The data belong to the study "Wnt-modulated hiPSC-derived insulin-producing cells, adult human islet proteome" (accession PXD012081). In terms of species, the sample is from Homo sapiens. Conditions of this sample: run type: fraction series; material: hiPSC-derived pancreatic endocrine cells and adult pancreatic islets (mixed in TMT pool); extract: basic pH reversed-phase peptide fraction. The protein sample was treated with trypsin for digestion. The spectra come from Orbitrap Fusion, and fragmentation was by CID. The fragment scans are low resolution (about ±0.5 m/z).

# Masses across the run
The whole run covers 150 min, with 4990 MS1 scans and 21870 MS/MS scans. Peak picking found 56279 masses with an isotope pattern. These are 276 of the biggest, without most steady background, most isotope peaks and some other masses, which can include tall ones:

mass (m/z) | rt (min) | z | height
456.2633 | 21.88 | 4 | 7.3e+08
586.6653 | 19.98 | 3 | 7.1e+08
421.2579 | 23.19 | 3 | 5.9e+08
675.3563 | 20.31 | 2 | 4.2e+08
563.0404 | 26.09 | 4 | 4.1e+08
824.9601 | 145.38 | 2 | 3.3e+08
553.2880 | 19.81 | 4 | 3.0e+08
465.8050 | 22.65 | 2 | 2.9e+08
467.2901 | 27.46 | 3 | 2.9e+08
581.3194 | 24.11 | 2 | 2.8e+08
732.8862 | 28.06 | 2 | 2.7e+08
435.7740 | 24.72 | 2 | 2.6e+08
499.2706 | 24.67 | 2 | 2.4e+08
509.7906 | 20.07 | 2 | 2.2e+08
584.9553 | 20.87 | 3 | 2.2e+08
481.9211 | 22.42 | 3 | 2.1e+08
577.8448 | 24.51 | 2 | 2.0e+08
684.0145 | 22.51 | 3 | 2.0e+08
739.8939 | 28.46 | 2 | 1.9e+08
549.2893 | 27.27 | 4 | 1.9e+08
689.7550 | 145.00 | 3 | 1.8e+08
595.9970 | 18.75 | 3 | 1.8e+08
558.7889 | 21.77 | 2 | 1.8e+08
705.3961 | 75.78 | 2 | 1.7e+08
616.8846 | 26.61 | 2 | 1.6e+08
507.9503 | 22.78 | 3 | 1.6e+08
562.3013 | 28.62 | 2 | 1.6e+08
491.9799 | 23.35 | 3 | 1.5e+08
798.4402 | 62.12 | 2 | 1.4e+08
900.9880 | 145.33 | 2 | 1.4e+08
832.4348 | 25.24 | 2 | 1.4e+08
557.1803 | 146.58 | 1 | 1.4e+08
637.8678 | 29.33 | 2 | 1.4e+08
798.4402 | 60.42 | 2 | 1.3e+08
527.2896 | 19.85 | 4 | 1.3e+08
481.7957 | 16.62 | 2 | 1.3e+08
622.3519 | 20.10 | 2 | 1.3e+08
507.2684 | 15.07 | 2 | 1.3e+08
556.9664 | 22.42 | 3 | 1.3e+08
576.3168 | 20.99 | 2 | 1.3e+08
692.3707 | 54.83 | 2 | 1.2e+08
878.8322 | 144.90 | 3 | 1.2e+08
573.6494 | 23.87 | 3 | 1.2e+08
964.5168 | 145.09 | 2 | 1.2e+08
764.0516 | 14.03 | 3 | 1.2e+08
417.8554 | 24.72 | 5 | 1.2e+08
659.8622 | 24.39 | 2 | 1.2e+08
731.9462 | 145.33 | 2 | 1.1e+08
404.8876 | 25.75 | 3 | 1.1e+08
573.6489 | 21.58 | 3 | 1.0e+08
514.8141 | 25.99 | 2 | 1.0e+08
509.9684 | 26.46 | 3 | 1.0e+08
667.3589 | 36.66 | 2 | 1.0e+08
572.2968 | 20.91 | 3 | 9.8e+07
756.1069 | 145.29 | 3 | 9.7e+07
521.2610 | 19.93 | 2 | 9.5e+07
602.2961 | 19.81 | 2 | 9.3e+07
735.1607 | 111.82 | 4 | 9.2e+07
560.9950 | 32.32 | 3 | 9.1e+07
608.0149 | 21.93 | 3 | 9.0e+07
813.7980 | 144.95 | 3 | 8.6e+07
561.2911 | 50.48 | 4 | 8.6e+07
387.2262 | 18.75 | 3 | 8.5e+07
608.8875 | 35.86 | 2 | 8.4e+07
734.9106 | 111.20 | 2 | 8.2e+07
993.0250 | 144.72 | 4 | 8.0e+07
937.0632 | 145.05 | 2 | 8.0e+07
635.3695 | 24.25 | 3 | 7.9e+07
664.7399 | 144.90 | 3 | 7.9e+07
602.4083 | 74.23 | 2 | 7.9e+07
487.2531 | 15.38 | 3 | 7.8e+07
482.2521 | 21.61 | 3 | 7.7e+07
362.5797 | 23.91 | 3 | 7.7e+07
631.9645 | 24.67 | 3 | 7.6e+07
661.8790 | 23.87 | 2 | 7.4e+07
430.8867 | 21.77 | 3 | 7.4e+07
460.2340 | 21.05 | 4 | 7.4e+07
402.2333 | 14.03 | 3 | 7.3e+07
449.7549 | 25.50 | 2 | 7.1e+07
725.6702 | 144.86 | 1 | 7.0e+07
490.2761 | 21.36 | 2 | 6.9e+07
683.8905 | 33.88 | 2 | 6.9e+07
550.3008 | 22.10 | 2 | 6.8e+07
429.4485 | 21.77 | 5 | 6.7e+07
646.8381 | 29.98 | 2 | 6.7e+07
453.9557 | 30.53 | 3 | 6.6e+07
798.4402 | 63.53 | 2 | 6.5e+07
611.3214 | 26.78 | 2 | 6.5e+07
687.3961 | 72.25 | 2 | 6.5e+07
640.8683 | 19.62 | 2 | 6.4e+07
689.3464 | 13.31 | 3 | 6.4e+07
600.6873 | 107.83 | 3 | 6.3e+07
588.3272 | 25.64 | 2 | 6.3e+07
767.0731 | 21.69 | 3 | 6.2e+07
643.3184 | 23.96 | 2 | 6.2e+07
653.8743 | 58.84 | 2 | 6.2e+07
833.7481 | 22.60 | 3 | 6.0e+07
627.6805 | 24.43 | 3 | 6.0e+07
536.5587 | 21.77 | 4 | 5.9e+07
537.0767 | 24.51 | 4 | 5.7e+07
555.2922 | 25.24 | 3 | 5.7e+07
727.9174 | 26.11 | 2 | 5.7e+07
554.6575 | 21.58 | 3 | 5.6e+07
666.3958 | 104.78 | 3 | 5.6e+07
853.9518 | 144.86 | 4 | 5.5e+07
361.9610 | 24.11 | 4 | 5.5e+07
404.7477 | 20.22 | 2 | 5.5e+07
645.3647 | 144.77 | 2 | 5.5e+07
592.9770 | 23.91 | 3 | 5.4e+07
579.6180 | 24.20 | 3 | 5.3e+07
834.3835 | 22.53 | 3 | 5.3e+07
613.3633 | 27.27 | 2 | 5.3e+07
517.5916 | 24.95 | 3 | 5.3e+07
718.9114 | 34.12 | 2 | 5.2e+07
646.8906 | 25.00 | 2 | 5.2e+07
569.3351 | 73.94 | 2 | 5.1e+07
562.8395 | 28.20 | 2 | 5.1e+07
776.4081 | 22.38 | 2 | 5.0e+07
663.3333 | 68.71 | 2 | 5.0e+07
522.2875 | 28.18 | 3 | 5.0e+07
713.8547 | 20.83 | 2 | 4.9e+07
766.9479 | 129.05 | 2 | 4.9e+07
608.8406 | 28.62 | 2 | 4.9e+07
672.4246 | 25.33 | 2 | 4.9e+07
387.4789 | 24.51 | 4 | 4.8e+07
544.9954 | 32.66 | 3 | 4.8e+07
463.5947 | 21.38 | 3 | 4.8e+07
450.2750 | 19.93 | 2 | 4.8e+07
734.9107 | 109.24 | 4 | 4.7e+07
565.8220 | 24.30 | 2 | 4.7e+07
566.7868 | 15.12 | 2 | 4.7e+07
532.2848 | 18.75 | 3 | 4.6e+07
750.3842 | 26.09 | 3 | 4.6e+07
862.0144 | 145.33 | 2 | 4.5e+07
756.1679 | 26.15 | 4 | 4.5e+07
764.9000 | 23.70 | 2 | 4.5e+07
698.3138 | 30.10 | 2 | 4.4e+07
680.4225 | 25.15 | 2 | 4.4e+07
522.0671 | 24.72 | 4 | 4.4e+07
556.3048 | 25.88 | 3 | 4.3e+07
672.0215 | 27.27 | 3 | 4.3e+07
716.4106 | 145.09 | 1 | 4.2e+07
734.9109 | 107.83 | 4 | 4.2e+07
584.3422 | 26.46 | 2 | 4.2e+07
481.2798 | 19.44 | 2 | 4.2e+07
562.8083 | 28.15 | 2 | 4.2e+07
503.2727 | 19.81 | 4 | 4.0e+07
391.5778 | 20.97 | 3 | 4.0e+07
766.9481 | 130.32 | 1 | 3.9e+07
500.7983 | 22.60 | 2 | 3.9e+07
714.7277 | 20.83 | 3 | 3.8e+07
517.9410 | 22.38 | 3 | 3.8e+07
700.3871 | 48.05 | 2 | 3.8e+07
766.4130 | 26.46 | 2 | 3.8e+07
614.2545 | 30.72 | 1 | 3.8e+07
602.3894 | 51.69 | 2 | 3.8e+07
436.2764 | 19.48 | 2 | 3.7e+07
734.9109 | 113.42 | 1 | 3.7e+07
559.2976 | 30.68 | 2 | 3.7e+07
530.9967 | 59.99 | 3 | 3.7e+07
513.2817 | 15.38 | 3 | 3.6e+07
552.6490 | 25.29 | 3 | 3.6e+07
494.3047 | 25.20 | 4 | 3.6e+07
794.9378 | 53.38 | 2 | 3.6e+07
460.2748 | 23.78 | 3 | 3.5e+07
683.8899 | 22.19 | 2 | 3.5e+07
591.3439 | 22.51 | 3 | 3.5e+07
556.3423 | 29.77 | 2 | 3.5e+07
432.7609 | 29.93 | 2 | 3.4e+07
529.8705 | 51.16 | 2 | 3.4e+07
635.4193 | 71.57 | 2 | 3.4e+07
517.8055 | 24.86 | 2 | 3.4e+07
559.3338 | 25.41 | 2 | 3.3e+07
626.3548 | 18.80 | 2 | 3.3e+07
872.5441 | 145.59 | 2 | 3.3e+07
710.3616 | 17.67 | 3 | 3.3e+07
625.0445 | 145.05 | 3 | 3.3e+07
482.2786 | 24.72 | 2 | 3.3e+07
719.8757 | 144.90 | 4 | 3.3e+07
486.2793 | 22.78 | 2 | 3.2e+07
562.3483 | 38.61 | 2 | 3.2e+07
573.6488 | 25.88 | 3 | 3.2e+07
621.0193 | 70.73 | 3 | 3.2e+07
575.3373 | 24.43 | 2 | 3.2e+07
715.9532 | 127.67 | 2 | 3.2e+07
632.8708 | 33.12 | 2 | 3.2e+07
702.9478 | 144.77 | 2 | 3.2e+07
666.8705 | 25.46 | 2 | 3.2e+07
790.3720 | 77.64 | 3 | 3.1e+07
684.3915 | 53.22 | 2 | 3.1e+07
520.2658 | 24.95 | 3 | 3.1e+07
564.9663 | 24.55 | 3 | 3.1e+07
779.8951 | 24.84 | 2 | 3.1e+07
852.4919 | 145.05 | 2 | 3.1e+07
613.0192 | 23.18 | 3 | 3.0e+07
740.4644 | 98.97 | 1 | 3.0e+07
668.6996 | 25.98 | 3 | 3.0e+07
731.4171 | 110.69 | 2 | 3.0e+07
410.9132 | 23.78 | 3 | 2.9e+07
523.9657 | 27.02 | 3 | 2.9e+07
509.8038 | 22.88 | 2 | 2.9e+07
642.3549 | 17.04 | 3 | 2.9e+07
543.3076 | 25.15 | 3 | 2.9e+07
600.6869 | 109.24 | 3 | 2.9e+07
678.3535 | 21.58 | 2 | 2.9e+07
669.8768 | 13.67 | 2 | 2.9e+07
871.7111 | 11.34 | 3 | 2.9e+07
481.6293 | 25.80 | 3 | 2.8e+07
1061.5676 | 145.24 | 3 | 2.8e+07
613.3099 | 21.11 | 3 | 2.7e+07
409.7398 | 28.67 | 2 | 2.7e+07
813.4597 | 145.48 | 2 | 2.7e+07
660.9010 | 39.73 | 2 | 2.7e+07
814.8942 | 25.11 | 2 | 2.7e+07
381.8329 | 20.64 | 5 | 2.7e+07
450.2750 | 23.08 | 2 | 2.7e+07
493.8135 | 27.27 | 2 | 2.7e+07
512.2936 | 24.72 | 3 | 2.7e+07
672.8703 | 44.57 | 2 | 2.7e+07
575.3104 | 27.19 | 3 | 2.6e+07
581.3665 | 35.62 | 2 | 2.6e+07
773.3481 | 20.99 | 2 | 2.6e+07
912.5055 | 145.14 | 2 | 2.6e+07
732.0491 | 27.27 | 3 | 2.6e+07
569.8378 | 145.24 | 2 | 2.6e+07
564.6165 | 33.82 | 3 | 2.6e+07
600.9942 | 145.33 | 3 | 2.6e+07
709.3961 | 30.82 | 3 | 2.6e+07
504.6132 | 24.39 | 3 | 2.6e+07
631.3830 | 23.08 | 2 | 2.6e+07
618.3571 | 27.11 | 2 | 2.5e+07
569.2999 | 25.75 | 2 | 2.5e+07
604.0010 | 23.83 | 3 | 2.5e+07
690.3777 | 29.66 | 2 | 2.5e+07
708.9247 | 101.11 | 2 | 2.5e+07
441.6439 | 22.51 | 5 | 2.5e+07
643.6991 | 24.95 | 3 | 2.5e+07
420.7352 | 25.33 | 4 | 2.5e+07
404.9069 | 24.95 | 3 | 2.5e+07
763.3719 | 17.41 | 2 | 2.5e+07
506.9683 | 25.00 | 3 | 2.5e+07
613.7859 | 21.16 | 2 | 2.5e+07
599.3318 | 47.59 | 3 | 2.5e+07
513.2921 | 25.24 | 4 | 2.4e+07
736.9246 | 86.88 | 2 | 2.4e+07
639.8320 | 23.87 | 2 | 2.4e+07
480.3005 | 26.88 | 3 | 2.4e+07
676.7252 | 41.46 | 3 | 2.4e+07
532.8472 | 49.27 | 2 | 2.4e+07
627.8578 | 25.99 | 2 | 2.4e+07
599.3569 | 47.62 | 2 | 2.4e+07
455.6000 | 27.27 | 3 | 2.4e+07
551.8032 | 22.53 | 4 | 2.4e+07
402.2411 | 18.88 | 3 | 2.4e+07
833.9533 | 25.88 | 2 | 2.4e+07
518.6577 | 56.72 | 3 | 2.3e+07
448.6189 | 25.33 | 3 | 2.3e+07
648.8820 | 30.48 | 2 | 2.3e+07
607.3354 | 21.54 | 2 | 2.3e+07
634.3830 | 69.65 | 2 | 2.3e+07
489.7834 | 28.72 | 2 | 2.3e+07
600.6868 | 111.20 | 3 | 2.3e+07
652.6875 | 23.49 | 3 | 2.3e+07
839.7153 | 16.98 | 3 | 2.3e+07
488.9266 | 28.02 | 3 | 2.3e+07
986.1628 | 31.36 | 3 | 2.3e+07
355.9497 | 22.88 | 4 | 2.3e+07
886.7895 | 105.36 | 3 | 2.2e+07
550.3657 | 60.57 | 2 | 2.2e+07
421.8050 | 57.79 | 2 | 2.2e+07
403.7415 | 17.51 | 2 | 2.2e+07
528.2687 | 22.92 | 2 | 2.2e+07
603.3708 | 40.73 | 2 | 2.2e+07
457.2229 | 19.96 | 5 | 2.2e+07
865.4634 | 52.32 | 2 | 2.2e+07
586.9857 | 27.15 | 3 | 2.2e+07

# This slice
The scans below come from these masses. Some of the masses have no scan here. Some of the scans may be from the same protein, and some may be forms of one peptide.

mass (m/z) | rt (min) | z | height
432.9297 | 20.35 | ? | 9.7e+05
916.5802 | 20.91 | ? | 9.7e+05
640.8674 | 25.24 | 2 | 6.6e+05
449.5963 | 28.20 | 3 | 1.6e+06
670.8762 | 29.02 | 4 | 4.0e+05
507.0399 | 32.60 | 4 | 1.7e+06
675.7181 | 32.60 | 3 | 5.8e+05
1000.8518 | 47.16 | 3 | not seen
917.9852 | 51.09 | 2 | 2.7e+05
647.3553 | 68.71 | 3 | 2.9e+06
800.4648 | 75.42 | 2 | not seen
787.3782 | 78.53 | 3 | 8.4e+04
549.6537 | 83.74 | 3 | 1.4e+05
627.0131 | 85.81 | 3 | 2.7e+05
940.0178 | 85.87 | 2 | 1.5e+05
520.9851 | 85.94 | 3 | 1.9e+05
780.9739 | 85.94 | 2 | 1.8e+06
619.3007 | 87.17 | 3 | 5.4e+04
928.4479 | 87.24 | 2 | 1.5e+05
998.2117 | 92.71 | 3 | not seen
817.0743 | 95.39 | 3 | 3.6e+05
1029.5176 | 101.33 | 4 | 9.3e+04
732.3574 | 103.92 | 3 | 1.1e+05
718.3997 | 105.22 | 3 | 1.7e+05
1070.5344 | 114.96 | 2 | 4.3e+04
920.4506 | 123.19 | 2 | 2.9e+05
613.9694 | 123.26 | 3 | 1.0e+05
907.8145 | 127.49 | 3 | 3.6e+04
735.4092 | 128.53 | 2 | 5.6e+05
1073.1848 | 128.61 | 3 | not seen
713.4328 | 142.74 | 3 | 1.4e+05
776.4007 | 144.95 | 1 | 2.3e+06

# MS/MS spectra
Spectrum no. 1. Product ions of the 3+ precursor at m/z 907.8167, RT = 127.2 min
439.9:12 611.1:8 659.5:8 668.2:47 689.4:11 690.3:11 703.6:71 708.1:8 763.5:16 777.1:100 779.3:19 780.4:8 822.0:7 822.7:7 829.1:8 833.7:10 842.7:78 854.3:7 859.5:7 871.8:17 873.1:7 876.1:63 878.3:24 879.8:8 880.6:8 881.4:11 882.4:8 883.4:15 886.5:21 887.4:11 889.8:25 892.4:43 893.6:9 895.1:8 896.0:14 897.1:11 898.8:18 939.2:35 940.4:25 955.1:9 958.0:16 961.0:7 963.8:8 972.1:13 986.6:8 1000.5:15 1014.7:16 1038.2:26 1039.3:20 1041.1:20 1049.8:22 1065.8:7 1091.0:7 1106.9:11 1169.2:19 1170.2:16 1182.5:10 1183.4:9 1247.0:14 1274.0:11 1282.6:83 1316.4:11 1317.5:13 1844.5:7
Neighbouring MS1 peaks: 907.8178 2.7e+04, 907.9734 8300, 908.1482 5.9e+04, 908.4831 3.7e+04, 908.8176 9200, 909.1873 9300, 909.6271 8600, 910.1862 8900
Proposed sequence: [TMT6plex]-QYK[TMT6plex]PSASNAFMVC[Carbamidomethyl]GVLYATR
Confidence: 0.99
From: Olfactomedin-4 (OLFM4, Q6UX06)
Marked peaks: 777.1 is b10²⁺, 842.7 is b11²⁺, 703.6 is b9²⁺, 668.2 is b8²⁺, 892.4 is b12²⁺, 939.2 is y8, 1038.2 is y9, 878.3 is b3, 1049.8 is b15²⁺, 1039.3 is y9+i, 1041.1 is b15-H2O²⁺, 1169.2 is y10, 779.3 is y7, 1170.2 is y10+i, 883.4 is b12-NH3²⁺ or b12-H2O²⁺, 1000.5 is b14²⁺, 1317.5 is b8-NH3, 972.1 is b13²⁺, 439.9 is b3²⁺, 1274.0 is b19²⁺, 1316.4 is y11, 1106.9 is b16²⁺, 833.7 is b11-NH3²⁺ or b11-H2O²⁺, 1182.5 is y19²⁺, 780.4 is y7+i, 611.1 is b7²⁺

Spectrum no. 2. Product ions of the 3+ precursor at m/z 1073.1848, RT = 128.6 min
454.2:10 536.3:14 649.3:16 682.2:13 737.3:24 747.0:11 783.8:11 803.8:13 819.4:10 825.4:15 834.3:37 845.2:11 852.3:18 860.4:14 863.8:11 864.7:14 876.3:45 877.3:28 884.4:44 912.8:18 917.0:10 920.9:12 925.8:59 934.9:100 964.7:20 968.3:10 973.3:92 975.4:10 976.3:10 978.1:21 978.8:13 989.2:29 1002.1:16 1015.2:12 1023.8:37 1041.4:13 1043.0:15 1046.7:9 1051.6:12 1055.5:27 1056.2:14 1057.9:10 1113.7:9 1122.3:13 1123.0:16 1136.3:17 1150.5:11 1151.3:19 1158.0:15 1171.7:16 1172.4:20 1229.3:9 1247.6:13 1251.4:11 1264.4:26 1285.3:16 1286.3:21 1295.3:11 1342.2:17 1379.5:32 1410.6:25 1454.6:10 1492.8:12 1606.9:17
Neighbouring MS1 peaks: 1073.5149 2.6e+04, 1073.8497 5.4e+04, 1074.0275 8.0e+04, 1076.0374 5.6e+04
Proposed sequence: [Acetyl]-GDTSEDASIHRLEGTDLDC[Carbamidomethyl]QVGGLIC[Carbamidomethyl]K[TMT6plex]
Confidence: 0.99
From: Pre-mRNA-splicing factor ATP-dependent RNA helicase PRP16 (DHX38, Q92620)
Marked peaks: 876.3 is y6, 834.3 is y20³⁺, 877.3 is y6+i, 1055.5 is b10, 978.1 is b18²⁺, 1286.3 is y21²⁺, 1606.9 is y12, 1002.1 is y25³⁺, 649.3 is y3, 1171.7 is b21²⁺, 1285.3 is b24²⁺, 536.3 is y2, 1122.3 is b20²⁺, 920.9 is b17²⁺, 863.8 is b16²⁺, 1150.5 is y18²⁺, 968.3 is y24³⁺, 1057.9 is b19²⁺

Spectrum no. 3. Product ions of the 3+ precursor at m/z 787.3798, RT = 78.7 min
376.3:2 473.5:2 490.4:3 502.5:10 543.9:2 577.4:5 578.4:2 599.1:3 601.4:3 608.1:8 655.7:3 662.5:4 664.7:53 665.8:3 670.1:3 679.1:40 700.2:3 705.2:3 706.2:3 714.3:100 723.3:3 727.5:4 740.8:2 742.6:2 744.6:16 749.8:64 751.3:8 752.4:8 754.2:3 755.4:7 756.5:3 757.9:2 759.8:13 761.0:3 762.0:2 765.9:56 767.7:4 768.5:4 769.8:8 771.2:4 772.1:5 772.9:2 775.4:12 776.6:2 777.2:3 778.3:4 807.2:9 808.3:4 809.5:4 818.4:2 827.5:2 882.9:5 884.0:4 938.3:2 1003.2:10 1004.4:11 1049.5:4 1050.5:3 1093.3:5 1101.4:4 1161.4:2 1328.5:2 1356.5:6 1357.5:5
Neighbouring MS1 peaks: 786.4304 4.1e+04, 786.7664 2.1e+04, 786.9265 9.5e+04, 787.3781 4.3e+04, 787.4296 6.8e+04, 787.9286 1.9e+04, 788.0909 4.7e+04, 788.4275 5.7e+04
Proposed sequence: [TMT6plex]-GIYVM[Oxidation]ESDDTPVTESDLSR as its M+1 isotope
Confidence: 0.90
From: Calmodulin-regulated spectrin-associated protein 1 (CAMSAP1, Q5T5Y3)
Marked peaks: 679.1 is b10²⁺, 502.5 is y9²⁺, 1003.2 is y9, 807.2 is y7, 1356.5 is b10, 1357.5 is b10+i, 1049.5 is b17²⁺, 809.5 is b5, 808.3 is y7+i, 706.2 is y6, 827.5 is b13²⁺, 938.3 is b6

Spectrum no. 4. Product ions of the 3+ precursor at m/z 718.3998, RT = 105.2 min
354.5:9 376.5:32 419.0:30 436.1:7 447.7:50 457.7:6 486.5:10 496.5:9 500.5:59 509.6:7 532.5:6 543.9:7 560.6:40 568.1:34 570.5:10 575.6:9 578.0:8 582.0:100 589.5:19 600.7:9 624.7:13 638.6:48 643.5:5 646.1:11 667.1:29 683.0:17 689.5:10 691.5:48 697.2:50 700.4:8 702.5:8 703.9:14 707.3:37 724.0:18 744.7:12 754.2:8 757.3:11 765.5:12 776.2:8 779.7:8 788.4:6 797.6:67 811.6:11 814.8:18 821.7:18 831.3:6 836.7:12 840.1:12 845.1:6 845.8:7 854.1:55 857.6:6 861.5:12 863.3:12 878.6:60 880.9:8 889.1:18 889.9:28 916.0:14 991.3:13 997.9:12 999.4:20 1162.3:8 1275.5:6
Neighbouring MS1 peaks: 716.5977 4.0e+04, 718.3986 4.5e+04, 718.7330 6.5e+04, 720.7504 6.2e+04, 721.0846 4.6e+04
Proposed sequence: [TMT6plex]-INIHEYYLGNM[Oxidation]LAK[TMT6plex]
Confidence: 0.99
From: Endoplasmic reticulum lectin 1 (ERLEC1, Q96DZ1)
Marked peaks: 582.0 is b7²⁺, 797.6 is b11²⁺, 878.6 is y6, 500.5 is b6²⁺, 854.1 is b12²⁺, 447.7 is y2, 638.6 is b8²⁺, 560.6 is y3, 707.3 is y4 or b4, 376.5 is y1, 419.0 is b5²⁺, 667.1 is b9²⁺, 889.9 is b13²⁺, 821.7 is y5, 724.0 is y10²⁺ or b10²⁺, 861.5 is y6-NH3, 836.7 is b5, 840.1 is y12-H2O²⁺, 689.5 is b4-H2O or y4-H2O, 570.5 is b3, 496.5 is y7²⁺, 354.5 is b4²⁺ or y4²⁺, 578.0 is y8²⁺, 845.1 is b12-H2O²⁺

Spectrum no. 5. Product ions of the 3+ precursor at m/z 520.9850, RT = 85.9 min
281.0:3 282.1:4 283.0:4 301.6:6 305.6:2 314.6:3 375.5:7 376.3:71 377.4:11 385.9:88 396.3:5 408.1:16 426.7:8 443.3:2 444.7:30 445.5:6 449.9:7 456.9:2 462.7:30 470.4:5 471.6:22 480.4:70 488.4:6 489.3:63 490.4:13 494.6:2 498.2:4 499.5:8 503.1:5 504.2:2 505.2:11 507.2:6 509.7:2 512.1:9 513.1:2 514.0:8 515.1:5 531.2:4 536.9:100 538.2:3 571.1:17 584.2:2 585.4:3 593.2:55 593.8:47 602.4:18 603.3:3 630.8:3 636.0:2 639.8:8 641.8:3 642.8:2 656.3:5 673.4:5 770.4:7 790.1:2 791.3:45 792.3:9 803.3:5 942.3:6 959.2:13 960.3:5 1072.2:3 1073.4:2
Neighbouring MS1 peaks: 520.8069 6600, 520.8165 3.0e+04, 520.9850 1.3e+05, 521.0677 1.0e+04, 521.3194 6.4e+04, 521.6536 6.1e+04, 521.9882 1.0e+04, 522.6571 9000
Proposed sequence: [TMT6plex]-EATPYPALIK[TMT6plex]
Confidence: 0.99
From: Insulin-degrading enzyme (IDE, P14735)
Marked peaks: 536.9 is b8²⁺, 385.9 is y5²⁺, 376.3 is y1, 480.4 is b7²⁺, 489.3 is y2, 593.2 is b9²⁺, 791.3 is b5, 444.7 is b6²⁺, 602.4 is y3, 490.4 is y2+i, 377.4 is y1+i, 792.3 is b5+i, 770.4 is y5, 396.3 is b5²⁺, 673.4 is y4, 531.2 is b3, 603.3 is y3+i, 585.4 is y3-NH3

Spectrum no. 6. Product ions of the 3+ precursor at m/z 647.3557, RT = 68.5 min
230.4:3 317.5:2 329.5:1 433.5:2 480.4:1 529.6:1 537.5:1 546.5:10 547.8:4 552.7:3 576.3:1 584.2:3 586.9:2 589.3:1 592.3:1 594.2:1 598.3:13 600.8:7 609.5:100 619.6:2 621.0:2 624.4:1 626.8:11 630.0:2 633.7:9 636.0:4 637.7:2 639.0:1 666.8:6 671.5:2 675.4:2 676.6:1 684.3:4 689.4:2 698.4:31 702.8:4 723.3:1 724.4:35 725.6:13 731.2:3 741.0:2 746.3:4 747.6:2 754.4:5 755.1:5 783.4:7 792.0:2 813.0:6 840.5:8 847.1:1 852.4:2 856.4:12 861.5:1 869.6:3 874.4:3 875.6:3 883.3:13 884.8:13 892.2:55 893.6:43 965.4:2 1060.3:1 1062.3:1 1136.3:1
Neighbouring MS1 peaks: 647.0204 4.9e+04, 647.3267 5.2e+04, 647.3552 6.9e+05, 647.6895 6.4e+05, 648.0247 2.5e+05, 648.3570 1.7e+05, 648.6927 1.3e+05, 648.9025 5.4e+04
Proposed sequence: [TMT6plex]-SYEDLK[TMT6plex]AELGNSR
Confidence: 0.99
From: Villin-1 (VIL1, P09327)
Marked peaks: 609.5 is b3, 724.4 is b4, 698.4 is b8²⁺, 883.3 is b12²⁺, 598.3 is b6²⁺, 725.6 is b4+i, 546.5 is y5, 633.7 is b7²⁺, 666.8 is y10²⁺, 552.7 is y8²⁺, 731.2 is y11²⁺, 433.5 is y4

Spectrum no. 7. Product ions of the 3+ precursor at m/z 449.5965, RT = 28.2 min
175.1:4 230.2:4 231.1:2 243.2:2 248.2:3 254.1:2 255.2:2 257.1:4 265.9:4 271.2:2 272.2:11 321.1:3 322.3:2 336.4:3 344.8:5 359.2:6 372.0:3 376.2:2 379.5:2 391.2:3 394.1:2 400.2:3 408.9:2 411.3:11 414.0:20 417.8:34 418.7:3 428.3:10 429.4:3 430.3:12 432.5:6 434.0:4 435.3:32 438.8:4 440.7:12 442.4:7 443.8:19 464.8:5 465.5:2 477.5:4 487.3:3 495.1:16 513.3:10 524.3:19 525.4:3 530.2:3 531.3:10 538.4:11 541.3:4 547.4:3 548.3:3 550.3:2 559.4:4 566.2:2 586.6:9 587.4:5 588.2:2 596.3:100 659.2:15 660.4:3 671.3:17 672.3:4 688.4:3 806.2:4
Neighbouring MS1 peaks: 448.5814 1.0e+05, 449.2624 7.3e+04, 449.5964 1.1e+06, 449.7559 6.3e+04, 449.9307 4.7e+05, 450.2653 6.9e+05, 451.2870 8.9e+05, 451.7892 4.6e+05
Proposed sequence: [TMT6plex]-EATQFLRPR
Confidence: 0.99
From: Growth arrest-specific protein 6 (GAS6, Q14393)
Marked peaks: 524.3 is y4-NH3, 443.8 is precursor-H2O³⁺, 671.3 is y5-NH3, 495.1 is y8²⁺, 659.2 is b4, 430.3 is b2, 538.4 is b7²⁺, 272.2 is y2, 411.3 is y3-NH3, 428.3 is y3, 531.3 is b3, 513.3 is b3-H2O, 586.6 is b8²⁺, 359.2 is b1, 344.8 is y5²⁺, 175.1 is y1, 672.3 is y5-NH3+i, 541.3 is y4, 429.4 is y3+i, 660.4 is b4+i, 688.4 is y5, 525.4 is y4-NH3+i, 271.2 is y4²⁺

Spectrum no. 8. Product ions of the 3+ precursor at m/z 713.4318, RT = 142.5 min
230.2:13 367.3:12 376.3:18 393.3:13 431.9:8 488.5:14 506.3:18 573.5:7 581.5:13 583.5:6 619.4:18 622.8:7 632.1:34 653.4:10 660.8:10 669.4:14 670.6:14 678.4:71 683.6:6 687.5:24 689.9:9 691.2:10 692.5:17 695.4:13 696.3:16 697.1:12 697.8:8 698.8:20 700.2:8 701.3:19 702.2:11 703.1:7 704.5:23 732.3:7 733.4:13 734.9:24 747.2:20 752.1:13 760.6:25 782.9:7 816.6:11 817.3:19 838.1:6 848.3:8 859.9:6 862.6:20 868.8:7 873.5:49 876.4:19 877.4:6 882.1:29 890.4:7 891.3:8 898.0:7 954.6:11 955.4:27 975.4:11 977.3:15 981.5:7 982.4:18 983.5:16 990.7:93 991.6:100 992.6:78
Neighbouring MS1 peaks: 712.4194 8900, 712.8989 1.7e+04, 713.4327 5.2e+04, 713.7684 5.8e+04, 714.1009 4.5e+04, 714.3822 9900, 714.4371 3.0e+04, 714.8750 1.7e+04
Proposed sequence: [TMT6plex]-YLLQETWLEK[TMT6plex]K[TMT6plex]
Confidence: 0.99
From: ERO1-like protein alpha (ERO1A, Q96HE7)
Marked peaks: 873.5 is y10²⁺, 632.1 is y6²⁺, 882.1 is b10²⁺, 760.6 is y8²⁺, 862.6 is y3, 817.3 is y9²⁺, 506.3 is b2, 619.4 is b3, 376.3 is y1, 696.3 is y7²⁺, 488.5 is y4²⁺, 733.4 is y2, 393.3 is b1, 581.5 is y5²⁺, 367.3 is y2²⁺, 431.9 is y3²⁺, 573.5 is b7-H2O²⁺

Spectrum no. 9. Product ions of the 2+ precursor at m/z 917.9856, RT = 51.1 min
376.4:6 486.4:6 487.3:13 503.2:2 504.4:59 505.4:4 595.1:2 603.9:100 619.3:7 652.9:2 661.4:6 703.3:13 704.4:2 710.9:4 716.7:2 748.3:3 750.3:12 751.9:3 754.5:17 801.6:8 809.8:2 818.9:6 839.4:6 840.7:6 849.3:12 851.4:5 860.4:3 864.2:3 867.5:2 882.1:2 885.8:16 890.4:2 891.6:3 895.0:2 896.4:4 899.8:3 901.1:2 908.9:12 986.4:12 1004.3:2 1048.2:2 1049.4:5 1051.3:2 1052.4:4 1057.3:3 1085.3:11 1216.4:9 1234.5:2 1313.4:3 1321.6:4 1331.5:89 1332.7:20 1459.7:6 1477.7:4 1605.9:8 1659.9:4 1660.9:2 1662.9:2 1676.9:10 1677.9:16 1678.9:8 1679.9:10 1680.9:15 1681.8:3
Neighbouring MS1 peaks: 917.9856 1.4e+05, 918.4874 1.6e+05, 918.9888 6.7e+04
Proposed sequence: unknown

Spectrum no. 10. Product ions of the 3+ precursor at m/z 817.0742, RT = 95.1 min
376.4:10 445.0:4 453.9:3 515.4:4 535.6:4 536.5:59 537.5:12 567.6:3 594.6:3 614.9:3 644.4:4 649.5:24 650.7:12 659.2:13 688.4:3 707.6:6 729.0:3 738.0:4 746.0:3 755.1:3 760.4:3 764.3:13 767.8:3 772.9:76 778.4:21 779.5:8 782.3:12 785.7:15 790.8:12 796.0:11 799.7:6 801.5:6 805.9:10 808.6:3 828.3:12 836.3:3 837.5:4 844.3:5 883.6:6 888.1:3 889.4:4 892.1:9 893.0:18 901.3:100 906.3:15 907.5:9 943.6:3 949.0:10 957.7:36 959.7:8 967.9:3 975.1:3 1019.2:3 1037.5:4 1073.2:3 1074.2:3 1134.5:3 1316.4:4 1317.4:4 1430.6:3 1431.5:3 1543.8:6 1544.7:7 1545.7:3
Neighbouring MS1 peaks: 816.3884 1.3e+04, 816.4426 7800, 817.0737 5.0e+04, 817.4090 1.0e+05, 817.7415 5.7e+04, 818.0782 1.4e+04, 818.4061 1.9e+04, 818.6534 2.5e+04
Proposed sequence: [TMT6plex]-WVEEADNNENLQEIC[Carbamidomethyl]K[TMT6plex]
Confidence: 0.99
From: POU domain, class 5, transcription factor 1 (POU5F1, Q01860) (or a close relative)
Marked peaks: 901.3 is b13²⁺, 536.5 is y2, 957.7 is b14²⁺, 649.5 is y3, 778.4 is y4, 906.3 is y5, 659.2 is b9²⁺, 650.7 is y3+i, 537.5 is y2+i, 376.4 is y1, 907.5 is y5+i, 892.1 is b13-H2O²⁺, 959.7 is b6 or y14-NH3²⁺, 779.5 is y4+i, 1544.7 is b11+i, 1543.8 is b11, 644.4 is b3, 515.4 is b2, 1037.5 is b15²⁺, 567.6 is y7²⁺, 746.0 is y10²⁺, 1430.6 is b10, 594.6 is b8²⁺, 1431.5 is b10+i, 967.9 is y14²⁺, 453.9 is y5²⁺

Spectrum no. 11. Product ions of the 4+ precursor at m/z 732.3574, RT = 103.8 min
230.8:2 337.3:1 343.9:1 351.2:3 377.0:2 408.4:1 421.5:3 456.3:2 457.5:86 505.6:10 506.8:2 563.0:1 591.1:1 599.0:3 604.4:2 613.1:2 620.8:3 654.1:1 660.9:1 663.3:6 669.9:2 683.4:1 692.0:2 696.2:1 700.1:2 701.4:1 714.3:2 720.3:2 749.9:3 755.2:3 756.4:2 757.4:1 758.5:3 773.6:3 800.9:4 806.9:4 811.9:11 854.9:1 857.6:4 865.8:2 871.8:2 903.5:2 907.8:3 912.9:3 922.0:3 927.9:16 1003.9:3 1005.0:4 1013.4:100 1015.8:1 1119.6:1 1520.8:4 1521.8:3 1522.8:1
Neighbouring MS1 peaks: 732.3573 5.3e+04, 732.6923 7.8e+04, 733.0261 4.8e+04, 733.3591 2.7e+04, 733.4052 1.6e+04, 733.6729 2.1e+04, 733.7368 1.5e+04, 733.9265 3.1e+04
Proposed sequence: no confident match

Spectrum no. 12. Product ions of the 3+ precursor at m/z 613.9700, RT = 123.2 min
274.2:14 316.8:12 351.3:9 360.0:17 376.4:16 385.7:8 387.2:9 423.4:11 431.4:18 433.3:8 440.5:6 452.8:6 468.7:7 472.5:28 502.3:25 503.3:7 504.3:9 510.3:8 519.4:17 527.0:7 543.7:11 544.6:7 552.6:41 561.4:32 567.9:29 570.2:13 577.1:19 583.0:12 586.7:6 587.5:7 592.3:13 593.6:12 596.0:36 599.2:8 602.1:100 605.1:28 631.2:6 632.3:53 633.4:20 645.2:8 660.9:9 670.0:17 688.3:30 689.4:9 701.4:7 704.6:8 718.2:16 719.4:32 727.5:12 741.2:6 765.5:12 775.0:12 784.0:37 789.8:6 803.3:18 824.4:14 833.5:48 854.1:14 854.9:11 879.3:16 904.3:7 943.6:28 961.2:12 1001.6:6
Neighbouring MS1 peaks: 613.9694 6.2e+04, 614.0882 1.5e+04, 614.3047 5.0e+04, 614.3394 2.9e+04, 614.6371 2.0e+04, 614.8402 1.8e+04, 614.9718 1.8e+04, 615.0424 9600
Proposed sequence: [TMT6plex]-MSLASC[Carbamidomethyl]GTDWDIVR
Confidence: 0.99
From: Pre-mRNA-splicing factor ATP-dependent RNA helicase PRP16 (DHX38, Q92620)
Marked peaks: 632.3 is b4, 833.5 is b13²⁺, 784.0 is b12²⁺, 719.4 is b5, 561.4 is y9²⁺, 688.3 is y5, 567.9 is b9-H2O²⁺, 605.1 is y10²⁺, 502.3 is y4, 633.4 is b4+i, 803.3 is y6, 519.4 is b8²⁺, 670.0 is b10²⁺, 718.2 is b11-H2O²⁺, 879.3 is b6, 824.4 is b13-H2O²⁺, 274.2 is y2, 775.0 is b12-H2O²⁺, 727.5 is b11²⁺, 387.2 is y3, 660.9 is b10-H2O²⁺, 689.4 is y5+i, 510.3 is b8-H2O²⁺, 701.4 is b5-H2O, 468.7 is b7²⁺, 503.3 is y4+i, 904.3 is y7, 631.2 is y11-H2O²⁺, 452.8 is y7²⁺

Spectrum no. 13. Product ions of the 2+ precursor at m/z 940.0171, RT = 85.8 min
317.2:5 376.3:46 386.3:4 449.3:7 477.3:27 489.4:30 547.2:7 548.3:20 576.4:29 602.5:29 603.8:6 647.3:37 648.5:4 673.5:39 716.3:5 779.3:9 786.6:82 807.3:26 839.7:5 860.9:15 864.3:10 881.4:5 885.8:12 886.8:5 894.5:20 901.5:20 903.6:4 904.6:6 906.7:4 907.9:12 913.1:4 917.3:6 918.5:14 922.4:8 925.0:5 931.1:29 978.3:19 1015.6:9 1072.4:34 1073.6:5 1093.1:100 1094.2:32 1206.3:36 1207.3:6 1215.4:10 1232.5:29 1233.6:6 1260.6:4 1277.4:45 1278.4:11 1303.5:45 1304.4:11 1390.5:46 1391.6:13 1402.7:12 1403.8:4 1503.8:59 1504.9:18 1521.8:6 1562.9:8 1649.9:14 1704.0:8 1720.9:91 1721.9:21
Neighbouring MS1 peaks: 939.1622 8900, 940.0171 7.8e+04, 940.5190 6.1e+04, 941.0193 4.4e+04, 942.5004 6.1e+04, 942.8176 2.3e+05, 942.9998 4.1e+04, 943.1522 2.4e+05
Proposed sequence: [TMT6plex]-SC[Carbamidomethyl]VAC[Carbamidomethyl]GNDIALIK[TMT6plex]
Confidence: 0.99
From: Chymotrypsin-like elastase family member 3B (CELA3B, P08861) (or a close relative)
Marked peaks: 1093.1 is b8, 786.6 is y5, 1503.8 is b12, 1390.5 is b11, 376.3 is y1, 1303.5 is y10, 1277.4 is b10, 673.5 is y4, 647.3 is b4, 1206.3 is b9, 1072.4 is y8, 1094.2 is b8+i, 489.4 is y2, 1232.5 is y9, 576.4 is b3, 602.5 is y3, 931.1 is precursor-H2O²⁺, 477.3 is b2, 807.3 is b5, 548.3 is a3, 901.5 is y6, 978.3 is b7, 1504.9 is b12+i, 1391.6 is b11+i, 1402.7 is y11, 1304.4 is y10+i, 1278.4 is b10+i, 864.3 is b6, 1215.4 is y9-NH3, 779.3 is a5, 1015.6 is y7, 1562.9 is y12, 449.3 is a2, 1207.3 is b9+i, 1233.6 is y9+i, 317.2 is b1, 1073.6 is y8+i, 648.5 is b4+i, 1260.6 is b10-NH3, 1403.8 is y11+i

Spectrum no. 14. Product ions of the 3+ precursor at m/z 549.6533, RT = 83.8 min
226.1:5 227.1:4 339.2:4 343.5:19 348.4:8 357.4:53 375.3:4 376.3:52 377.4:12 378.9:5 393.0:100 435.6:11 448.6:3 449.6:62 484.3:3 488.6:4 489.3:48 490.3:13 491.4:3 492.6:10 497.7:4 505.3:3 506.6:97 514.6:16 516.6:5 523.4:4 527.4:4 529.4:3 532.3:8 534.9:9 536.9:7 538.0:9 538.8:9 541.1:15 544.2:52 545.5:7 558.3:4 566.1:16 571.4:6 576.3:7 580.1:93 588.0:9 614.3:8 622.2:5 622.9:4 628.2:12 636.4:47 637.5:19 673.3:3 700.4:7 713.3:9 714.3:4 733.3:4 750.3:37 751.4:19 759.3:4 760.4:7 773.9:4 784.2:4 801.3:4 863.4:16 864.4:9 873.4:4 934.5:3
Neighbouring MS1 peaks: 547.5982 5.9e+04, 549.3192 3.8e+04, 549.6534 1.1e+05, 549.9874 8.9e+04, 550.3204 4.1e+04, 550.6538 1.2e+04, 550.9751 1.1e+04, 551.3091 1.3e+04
Proposed sequence: [TMT6plex]-GAMSHALNFIK[TMT6plex]
Confidence: 0.99
From: Villin-1 (VIL1, P09327)
Marked peaks: 393.0 is b6²⁺, 506.6 is b8²⁺, 580.1 is y8²⁺ or b9²⁺, 449.6 is b7²⁺, 357.4 is b5²⁺, 376.3 is y1, 489.3 is y2 or b3, 636.4 is y3, 750.3 is y4, 751.4 is y4+i, 637.5 is y3+i, 863.4 is y5, 377.4 is y1+i, 713.3 is b5, 864.4 is y5+i, 576.3 is b4, 558.3 is b4-H2O, 714.3 is b5+i, 934.5 is y6

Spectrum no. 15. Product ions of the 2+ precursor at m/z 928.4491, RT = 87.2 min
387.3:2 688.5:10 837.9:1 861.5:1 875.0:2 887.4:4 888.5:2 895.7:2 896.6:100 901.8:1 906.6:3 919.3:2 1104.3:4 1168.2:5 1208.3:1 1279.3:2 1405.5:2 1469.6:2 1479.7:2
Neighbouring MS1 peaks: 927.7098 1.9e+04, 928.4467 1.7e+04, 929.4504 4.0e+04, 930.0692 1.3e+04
Proposed sequence: [TMT6plex]-M[Oxidation]SLASC[Carbamidomethyl]GTDWDIVR
Confidence: 0.90
From: Pre-mRNA-splicing factor ATP-dependent RNA helicase PRP16 (DHX38, Q92620)
Marked peaks: 688.5 is y5, 1104.3 is y9-NH3, 887.4 is y7-NH3, 387.3 is y3, 1469.6 is b11, 888.5 is y7-NH3+i

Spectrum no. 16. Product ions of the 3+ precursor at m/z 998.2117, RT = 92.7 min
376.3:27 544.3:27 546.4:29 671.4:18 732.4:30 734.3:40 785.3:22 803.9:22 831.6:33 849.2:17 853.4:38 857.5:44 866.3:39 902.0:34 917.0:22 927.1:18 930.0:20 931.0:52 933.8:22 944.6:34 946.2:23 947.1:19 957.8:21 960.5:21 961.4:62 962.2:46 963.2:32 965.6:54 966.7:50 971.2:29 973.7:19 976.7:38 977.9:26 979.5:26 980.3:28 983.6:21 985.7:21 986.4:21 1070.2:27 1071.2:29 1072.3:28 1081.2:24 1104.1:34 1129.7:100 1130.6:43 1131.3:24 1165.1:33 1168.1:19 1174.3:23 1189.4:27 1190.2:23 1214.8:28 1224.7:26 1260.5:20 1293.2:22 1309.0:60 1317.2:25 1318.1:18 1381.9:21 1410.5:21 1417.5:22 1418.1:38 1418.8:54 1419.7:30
Proposed sequence: [TMT6plex]-EANIQAVDSEVGLTK[TMT6plex]EDTQEK[TMT6plex] as its M+1 isotope
Confidence: 0.99
From: STE20-like serine/threonine-protein kinase (SLK, Q9H2G2)
Marked peaks: 1129.7 is b17²⁺, 961.4 is y13²⁺, 1309.0 is b20²⁺, 734.3 is y4, 853.4 is y11²⁺, 1104.1 is y16²⁺, 376.3 is y1, 544.3 is b3, 1224.7 is y18²⁺, 1317.2 is y20²⁺, 803.9 is y10²⁺, 785.3 is b5, 960.5 is y6-H2O, 1168.1 is y17²⁺

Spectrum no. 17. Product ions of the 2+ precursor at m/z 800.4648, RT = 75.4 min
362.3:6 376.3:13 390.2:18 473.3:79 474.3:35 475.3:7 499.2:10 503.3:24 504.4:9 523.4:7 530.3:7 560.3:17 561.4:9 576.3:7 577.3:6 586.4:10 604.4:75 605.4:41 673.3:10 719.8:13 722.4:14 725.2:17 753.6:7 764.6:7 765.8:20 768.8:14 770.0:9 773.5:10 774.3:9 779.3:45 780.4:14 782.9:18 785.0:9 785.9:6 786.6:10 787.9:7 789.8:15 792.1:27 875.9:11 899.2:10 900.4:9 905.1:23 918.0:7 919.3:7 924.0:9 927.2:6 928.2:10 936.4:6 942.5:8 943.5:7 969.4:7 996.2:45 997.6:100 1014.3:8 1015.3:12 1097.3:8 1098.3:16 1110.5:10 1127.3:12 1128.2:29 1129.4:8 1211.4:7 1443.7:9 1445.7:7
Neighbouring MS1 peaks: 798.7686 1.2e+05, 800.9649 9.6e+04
Proposed sequence: [TMT6plex]-C[Carbamidomethyl]LTPPESIPK[TMT6plex]
Confidence: 0.99
From: N-acetylgalactosamine-6-sulfatase (GALNS, P34059)
Marked peaks: 473.3 is y2, 604.4 is b3, 474.3 is y2+i, 503.3 is b2, 390.2 is b1, 376.3 is y1, 673.3 is y4 or a4, 586.4 is y3, 504.4 is b2+i, 576.3 is a3, 362.3 is a1

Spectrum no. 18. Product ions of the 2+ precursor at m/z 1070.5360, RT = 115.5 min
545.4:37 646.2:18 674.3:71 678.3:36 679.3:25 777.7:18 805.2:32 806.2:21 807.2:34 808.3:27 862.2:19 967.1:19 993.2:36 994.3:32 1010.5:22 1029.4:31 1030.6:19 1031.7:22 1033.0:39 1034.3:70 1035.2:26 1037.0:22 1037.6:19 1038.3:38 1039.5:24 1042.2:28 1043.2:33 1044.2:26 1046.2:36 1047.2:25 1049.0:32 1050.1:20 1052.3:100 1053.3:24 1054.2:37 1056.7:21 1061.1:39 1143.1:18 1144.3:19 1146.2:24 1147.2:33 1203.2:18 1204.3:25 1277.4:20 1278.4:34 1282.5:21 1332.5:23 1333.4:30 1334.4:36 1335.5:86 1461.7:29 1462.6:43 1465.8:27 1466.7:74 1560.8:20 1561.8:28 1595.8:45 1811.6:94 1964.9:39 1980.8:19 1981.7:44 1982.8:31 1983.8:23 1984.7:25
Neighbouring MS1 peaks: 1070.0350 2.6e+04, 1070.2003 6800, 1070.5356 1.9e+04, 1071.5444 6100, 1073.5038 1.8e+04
Proposed sequence: [TMT6plex]-VSEEMGGNLGEEVGYAIR as its M+1 isotope
Confidence: 0.80
Could also be: [TMT6plex]-VSEEMGGN[Deamidated]LGEEVGYAIR - 0.20
A deamidated peptide is hard to tell from a heavier isotope of the unmodified one.
From: Pre-mRNA-splicing factor ATP-dependent RNA helicase PRP16 (DHX38, Q92620)
Marked peaks, assuming the first: 674.3 is b4, 1964.9 is b17, 1061.1 is precursor-H2O²⁺, 545.4 is b3, 993.2 is y9, 678.3 is y6, 1334.4 is y13, 807.2 is y7, 805.2 is b5, 1461.7 is b12, 1465.8 is y14, 1146.2 is b9, 1332.5 is b11, 806.2 is b5+i, 1560.8 is b13, 1277.4 is y12, 862.2 is b6, 1203.2 is b10, 646.2 is a4

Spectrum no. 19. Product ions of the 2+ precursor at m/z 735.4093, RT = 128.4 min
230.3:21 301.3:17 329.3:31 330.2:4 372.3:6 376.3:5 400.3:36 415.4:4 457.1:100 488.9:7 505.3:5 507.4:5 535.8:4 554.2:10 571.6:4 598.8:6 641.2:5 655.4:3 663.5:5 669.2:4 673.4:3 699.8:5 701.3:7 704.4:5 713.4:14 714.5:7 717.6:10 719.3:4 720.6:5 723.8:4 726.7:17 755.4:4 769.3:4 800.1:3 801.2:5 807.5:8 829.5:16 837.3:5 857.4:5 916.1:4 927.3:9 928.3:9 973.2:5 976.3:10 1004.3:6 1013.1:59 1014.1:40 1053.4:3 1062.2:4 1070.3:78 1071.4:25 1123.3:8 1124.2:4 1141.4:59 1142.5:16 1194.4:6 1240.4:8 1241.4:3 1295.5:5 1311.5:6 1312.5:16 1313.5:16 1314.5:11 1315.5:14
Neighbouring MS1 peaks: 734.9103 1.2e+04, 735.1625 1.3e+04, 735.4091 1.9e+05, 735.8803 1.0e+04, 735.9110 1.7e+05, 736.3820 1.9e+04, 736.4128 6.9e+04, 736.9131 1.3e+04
Proposed sequence: [TMT6plex]-VAPGFQFFATR
Confidence: 0.99
From: Midasin (MDN1, Q9NU22)
Marked peaks: 1070.3 is y9, 1141.4 is y10, 400.3 is b2, 329.3 is b1, 1071.4 is y9+i, 301.3 is a1, 1142.5 is y10+i, 829.5 is b6, 976.3 is b7, 554.2 is b4, 701.3 is b5, 1194.4 is b9, 372.3 is a2, 641.2 is y5, 1295.5 is b10, 535.8 is y9²⁺, 769.3 is y6, 673.4 is a5, 1053.4 is y9-NH3

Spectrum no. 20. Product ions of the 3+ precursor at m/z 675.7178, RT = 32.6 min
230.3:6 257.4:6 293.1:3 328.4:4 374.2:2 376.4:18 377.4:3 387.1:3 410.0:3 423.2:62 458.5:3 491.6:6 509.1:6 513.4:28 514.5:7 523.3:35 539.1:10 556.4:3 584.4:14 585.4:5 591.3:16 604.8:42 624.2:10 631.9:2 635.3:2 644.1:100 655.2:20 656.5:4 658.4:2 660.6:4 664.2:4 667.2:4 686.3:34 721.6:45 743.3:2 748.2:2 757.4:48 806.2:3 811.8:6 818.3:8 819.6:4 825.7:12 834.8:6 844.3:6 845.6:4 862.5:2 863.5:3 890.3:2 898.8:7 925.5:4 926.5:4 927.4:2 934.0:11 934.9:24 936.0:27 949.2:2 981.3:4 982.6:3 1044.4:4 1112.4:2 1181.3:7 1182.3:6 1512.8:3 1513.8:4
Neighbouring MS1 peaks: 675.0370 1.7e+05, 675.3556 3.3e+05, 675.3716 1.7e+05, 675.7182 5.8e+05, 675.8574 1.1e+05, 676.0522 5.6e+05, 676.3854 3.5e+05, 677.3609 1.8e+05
Proposed sequence: [TMT6plex]-AK[TMT6plex]ADAEYYAAHK[TMT6plex]
Confidence: 0.99
From: Erlin-1 (ERLIN1, O75477)
Marked peaks: 423.2 is b4²⁺, 757.4 is b10²⁺, 721.6 is b9²⁺, 604.8 is b7²⁺, 523.3 is b6²⁺, 686.3 is b8²⁺, 513.4 is y2, 655.2 is y4, 376.4 is y1, 591.3 is y8²⁺, 584.4 is y3, 825.7 is b11²⁺, 818.3 is y5, 514.5 is y2+i, 844.3 is b4, 585.4 is y3+i, 981.3 is y6, 1512.8 is b10, 377.4 is y1+i, 658.4 is b2

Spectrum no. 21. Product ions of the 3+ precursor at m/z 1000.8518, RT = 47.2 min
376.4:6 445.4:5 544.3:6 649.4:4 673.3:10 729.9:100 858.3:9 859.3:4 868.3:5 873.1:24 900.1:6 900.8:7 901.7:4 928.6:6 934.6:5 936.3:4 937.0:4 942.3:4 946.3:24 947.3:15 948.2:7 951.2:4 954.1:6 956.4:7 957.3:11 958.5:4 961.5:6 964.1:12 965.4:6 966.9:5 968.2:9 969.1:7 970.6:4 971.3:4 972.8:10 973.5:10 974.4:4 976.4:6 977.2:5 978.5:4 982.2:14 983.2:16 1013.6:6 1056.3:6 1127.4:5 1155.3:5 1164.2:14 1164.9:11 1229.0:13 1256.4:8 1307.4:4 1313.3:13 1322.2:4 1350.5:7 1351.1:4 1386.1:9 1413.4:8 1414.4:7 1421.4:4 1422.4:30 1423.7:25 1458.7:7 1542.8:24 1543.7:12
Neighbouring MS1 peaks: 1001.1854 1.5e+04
Proposed sequence: [TMT6plex]-ASGVEGQVVAEGNDGGGGAGRPSLGSEK[TMT6plex]
Confidence: 0.99
From: Coiled-coil domain-containing protein 80 (CCDC80, Q76M96)
Marked peaks: 729.9 is y14²⁺, 946.3 is y7, 873.1 is y17²⁺, 1542.8 is b14, 947.3 is y7+i, 1164.2 is y23²⁺, 1229.0 is y24²⁺, 1313.3 is b27²⁺ or b12, 1543.7 is b14+i, 964.1 is y19-H2O²⁺, 957.3 is b8, 673.3 is b5, 972.8 is y19²⁺, 858.3 is b7, 1256.4 is b11, 1350.5 is y27²⁺, 1458.7 is y14, 1056.3 is b9, 544.3 is b4, 859.3 is b7+i, 958.5 is b8+i, 649.4 is y4

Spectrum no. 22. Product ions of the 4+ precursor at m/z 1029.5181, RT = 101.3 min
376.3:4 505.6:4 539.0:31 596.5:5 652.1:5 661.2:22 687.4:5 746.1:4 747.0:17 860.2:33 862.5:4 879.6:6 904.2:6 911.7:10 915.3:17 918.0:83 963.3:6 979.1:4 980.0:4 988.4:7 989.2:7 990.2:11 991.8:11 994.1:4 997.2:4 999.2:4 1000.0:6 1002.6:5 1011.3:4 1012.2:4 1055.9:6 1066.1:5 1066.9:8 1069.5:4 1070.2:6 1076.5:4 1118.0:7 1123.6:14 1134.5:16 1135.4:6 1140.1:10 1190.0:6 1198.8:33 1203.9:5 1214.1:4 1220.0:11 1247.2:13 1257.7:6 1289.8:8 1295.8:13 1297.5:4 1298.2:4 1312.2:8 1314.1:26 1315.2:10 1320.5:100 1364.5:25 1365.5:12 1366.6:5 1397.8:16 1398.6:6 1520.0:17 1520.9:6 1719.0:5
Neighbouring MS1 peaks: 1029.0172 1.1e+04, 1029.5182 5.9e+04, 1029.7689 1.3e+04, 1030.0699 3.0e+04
Proposed sequence: [TMT6plex]-NIC[Carbamidomethyl]EGGEEMDNK[TMT6plex]FGVEQPEGDEDLTK[TMT6plex]EK[TMT6plex] as its M+1 isotope
Confidence: 0.99
From: DNA-directed RNA polymerase II subunit RPB1 (POLR2A, P24928)
Marked peaks: 1320.5 is y7, 918.0 is y18³⁺ or b12²⁺, 860.2 is b6, 1198.8 is b17²⁺, 539.0 is y5²⁺, 1364.5 is b10, 661.2 is y7²⁺, 747.0 is y9²⁺, 1520.0 is b23²⁺, 1134.5 is b16²⁺, 1397.8 is b21²⁺, 1123.6 is y24³⁺, 1247.2 is b18²⁺, 1365.5 is b10+i, 1220.0 is y26³⁺, 991.8 is b13²⁺, 1140.1 is y16²⁺, 911.7 is y18-H2O³⁺ or y18-NH3³⁺, 1066.9 is y15²⁺, 988.4 is y13²⁺, 1070.2 is b15²⁺, 963.3 is y4, 1719.0 is y11, 1011.3 is b14-H2O²⁺, 746.1 is b4, 1076.5 is y5, 862.5 is y3, 376.3 is y1

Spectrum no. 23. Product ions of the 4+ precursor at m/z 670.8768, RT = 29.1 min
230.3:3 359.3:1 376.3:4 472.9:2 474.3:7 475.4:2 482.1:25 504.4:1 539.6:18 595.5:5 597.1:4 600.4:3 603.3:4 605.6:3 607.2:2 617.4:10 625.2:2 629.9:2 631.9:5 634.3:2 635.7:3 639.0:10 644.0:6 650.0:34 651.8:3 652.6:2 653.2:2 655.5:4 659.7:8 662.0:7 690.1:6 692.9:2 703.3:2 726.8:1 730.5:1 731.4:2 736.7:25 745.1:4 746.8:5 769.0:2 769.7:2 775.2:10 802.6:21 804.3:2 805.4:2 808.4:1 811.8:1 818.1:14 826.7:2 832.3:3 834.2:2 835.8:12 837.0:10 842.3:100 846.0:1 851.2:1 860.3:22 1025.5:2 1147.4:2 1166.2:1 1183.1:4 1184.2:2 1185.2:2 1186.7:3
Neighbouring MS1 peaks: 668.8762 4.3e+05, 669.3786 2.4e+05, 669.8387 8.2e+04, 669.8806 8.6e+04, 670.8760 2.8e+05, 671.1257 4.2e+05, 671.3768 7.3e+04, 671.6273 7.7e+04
Proposed sequence: [TMT6plex]-EDTQEK[TMT6plex]LGEDDK[TMT6plex]TQK[TMT6plex]
Confidence: 0.99
From: STE20-like serine/threonine-protein kinase (SLK, Q9H2G2)
Marked peaks: 482.1 is y4²⁺, 736.7 is y13³⁺ or b9-NH3²⁺, 860.3 is b11²⁺, 802.6 is b10²⁺, 539.6 is y5²⁺, 617.4 is y10³⁺, 775.2 is y14³⁺, 474.3 is b2, 690.1 is y8²⁺, 595.5 is b6²⁺, 376.3 is y1, 745.1 is b9²⁺, 597.1 is y6²⁺, 651.8 is b7²⁺, 832.3 is b5, 475.4 is b2+i

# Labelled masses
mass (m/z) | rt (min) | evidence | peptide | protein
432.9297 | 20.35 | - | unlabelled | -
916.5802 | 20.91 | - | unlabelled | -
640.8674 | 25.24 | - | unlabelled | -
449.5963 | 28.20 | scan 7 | [TMT6plex]-EATQFLRPR | GAS6
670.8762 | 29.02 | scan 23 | [TMT6plex]-EDTQEK[TMT6plex]LGEDDK[TMT6plex]TQK[TMT6plex] | SLK
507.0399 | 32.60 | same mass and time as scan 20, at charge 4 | [TMT6plex]-AK[TMT6plex]ADAEYYAAHK[TMT6plex] | ERLIN1
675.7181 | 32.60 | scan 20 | [TMT6plex]-AK[TMT6plex]ADAEYYAAHK[TMT6plex] | ERLIN1
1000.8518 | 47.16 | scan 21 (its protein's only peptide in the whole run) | [TMT6plex]-ASGVEGQVVAEGNDGGGGAGRPSLGSEK[TMT6plex] | CCDC80 (rests on one peptide)
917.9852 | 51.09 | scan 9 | unlabelled | -
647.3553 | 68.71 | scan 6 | [TMT6plex]-SYEDLK[TMT6plex]AELGNSR | VIL1
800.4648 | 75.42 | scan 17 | [TMT6plex]-C[Carbamidomethyl]LTPPESIPK[TMT6plex] | GALNS
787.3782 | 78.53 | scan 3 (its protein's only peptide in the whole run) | [TMT6plex]-GIYVM[Oxidation]ESDDTPVTESDLSR as its M+1 isotope | CAMSAP1 (rests on one peptide)
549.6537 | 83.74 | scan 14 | [TMT6plex]-GAMSHALNFIK[TMT6plex] | VIL1
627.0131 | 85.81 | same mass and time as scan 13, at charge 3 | [TMT6plex]-SC[Carbamidomethyl]VAC[Carbamidomethyl]GNDIALIK[TMT6plex] | CELA3B (or a close relative)
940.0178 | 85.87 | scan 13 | [TMT6plex]-SC[Carbamidomethyl]VAC[Carbamidomethyl]GNDIALIK[TMT6plex] | CELA3B (or a close relative)
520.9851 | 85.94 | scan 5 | [TMT6plex]-EATPYPALIK[TMT6plex] | IDE
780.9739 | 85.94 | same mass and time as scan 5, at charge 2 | [TMT6plex]-EATPYPALIK[TMT6plex] | IDE
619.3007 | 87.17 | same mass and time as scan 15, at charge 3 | [TMT6plex]-M[Oxidation]SLASC[Carbamidomethyl]GTDWDIVR | DHX38
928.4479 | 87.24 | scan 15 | [TMT6plex]-M[Oxidation]SLASC[Carbamidomethyl]GTDWDIVR | DHX38
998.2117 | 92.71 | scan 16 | [TMT6plex]-EANIQAVDSEVGLTK[TMT6plex]EDTQEK[TMT6plex] as its M+1 isotope | SLK
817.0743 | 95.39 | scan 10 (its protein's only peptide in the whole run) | [TMT6plex]-WVEEADNNENLQEIC[Carbamidomethyl]K[TMT6plex] | POU5F1 (or a close relative) (rests on one peptide)
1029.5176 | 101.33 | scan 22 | [TMT6plex]-NIC[Carbamidomethyl]EGGEEMDNK[TMT6plex]FGVEQPEGDEDLTK[TMT6plex]EK[TMT6plex] as its M+1 isotope | POLR2A
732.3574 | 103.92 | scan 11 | unlabelled | -
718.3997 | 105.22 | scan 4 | [TMT6plex]-INIHEYYLGNM[Oxidation]LAK[TMT6plex] | ERLEC1
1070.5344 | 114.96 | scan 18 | [TMT6plex]-VSEEMGGNLGEEVGYAIR as its M+1 isotope (uncertain) | DHX38
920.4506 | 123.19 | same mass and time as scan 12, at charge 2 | [TMT6plex]-MSLASC[Carbamidomethyl]GTDWDIVR | DHX38
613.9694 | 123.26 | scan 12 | [TMT6plex]-MSLASC[Carbamidomethyl]GTDWDIVR | DHX38
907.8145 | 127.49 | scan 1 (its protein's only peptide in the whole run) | [TMT6plex]-QYK[TMT6plex]PSASNAFMVC[Carbamidomethyl]GVLYATR | OLFM4 (rests on one peptide)
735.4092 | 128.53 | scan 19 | [TMT6plex]-VAPGFQFFATR | MDN1
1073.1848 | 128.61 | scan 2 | [Acetyl]-GDTSEDASIHRLEGTDLDC[Carbamidomethyl]QVGGLIC[Carbamidomethyl]K[TMT6plex] | DHX38
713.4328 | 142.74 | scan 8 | [TMT6plex]-YLLQETWLEK[TMT6plex]K[TMT6plex] | ERO1A
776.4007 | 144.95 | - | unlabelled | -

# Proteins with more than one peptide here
- Scans 2, 12, 15 and 18: 3 peptides of Pre-mRNA-splicing factor ATP-dependent RNA helicase PRP16 (DHX38, Q92620). These scans cover residues 2-28, 597-614 and 1057-1070 of its 1227 residues.
- Scans 6 and 14: 2 peptides of Villin-1 (VIL1, P09327). These scans cover residues 310-320 and 724-736 of its 827 residues.
- Scans 16 and 23: 2 peptides of STE20-like serine/threonine-protein kinase (SLK, Q9H2G2). These scans cover residues 510-539 of its 1235 residues.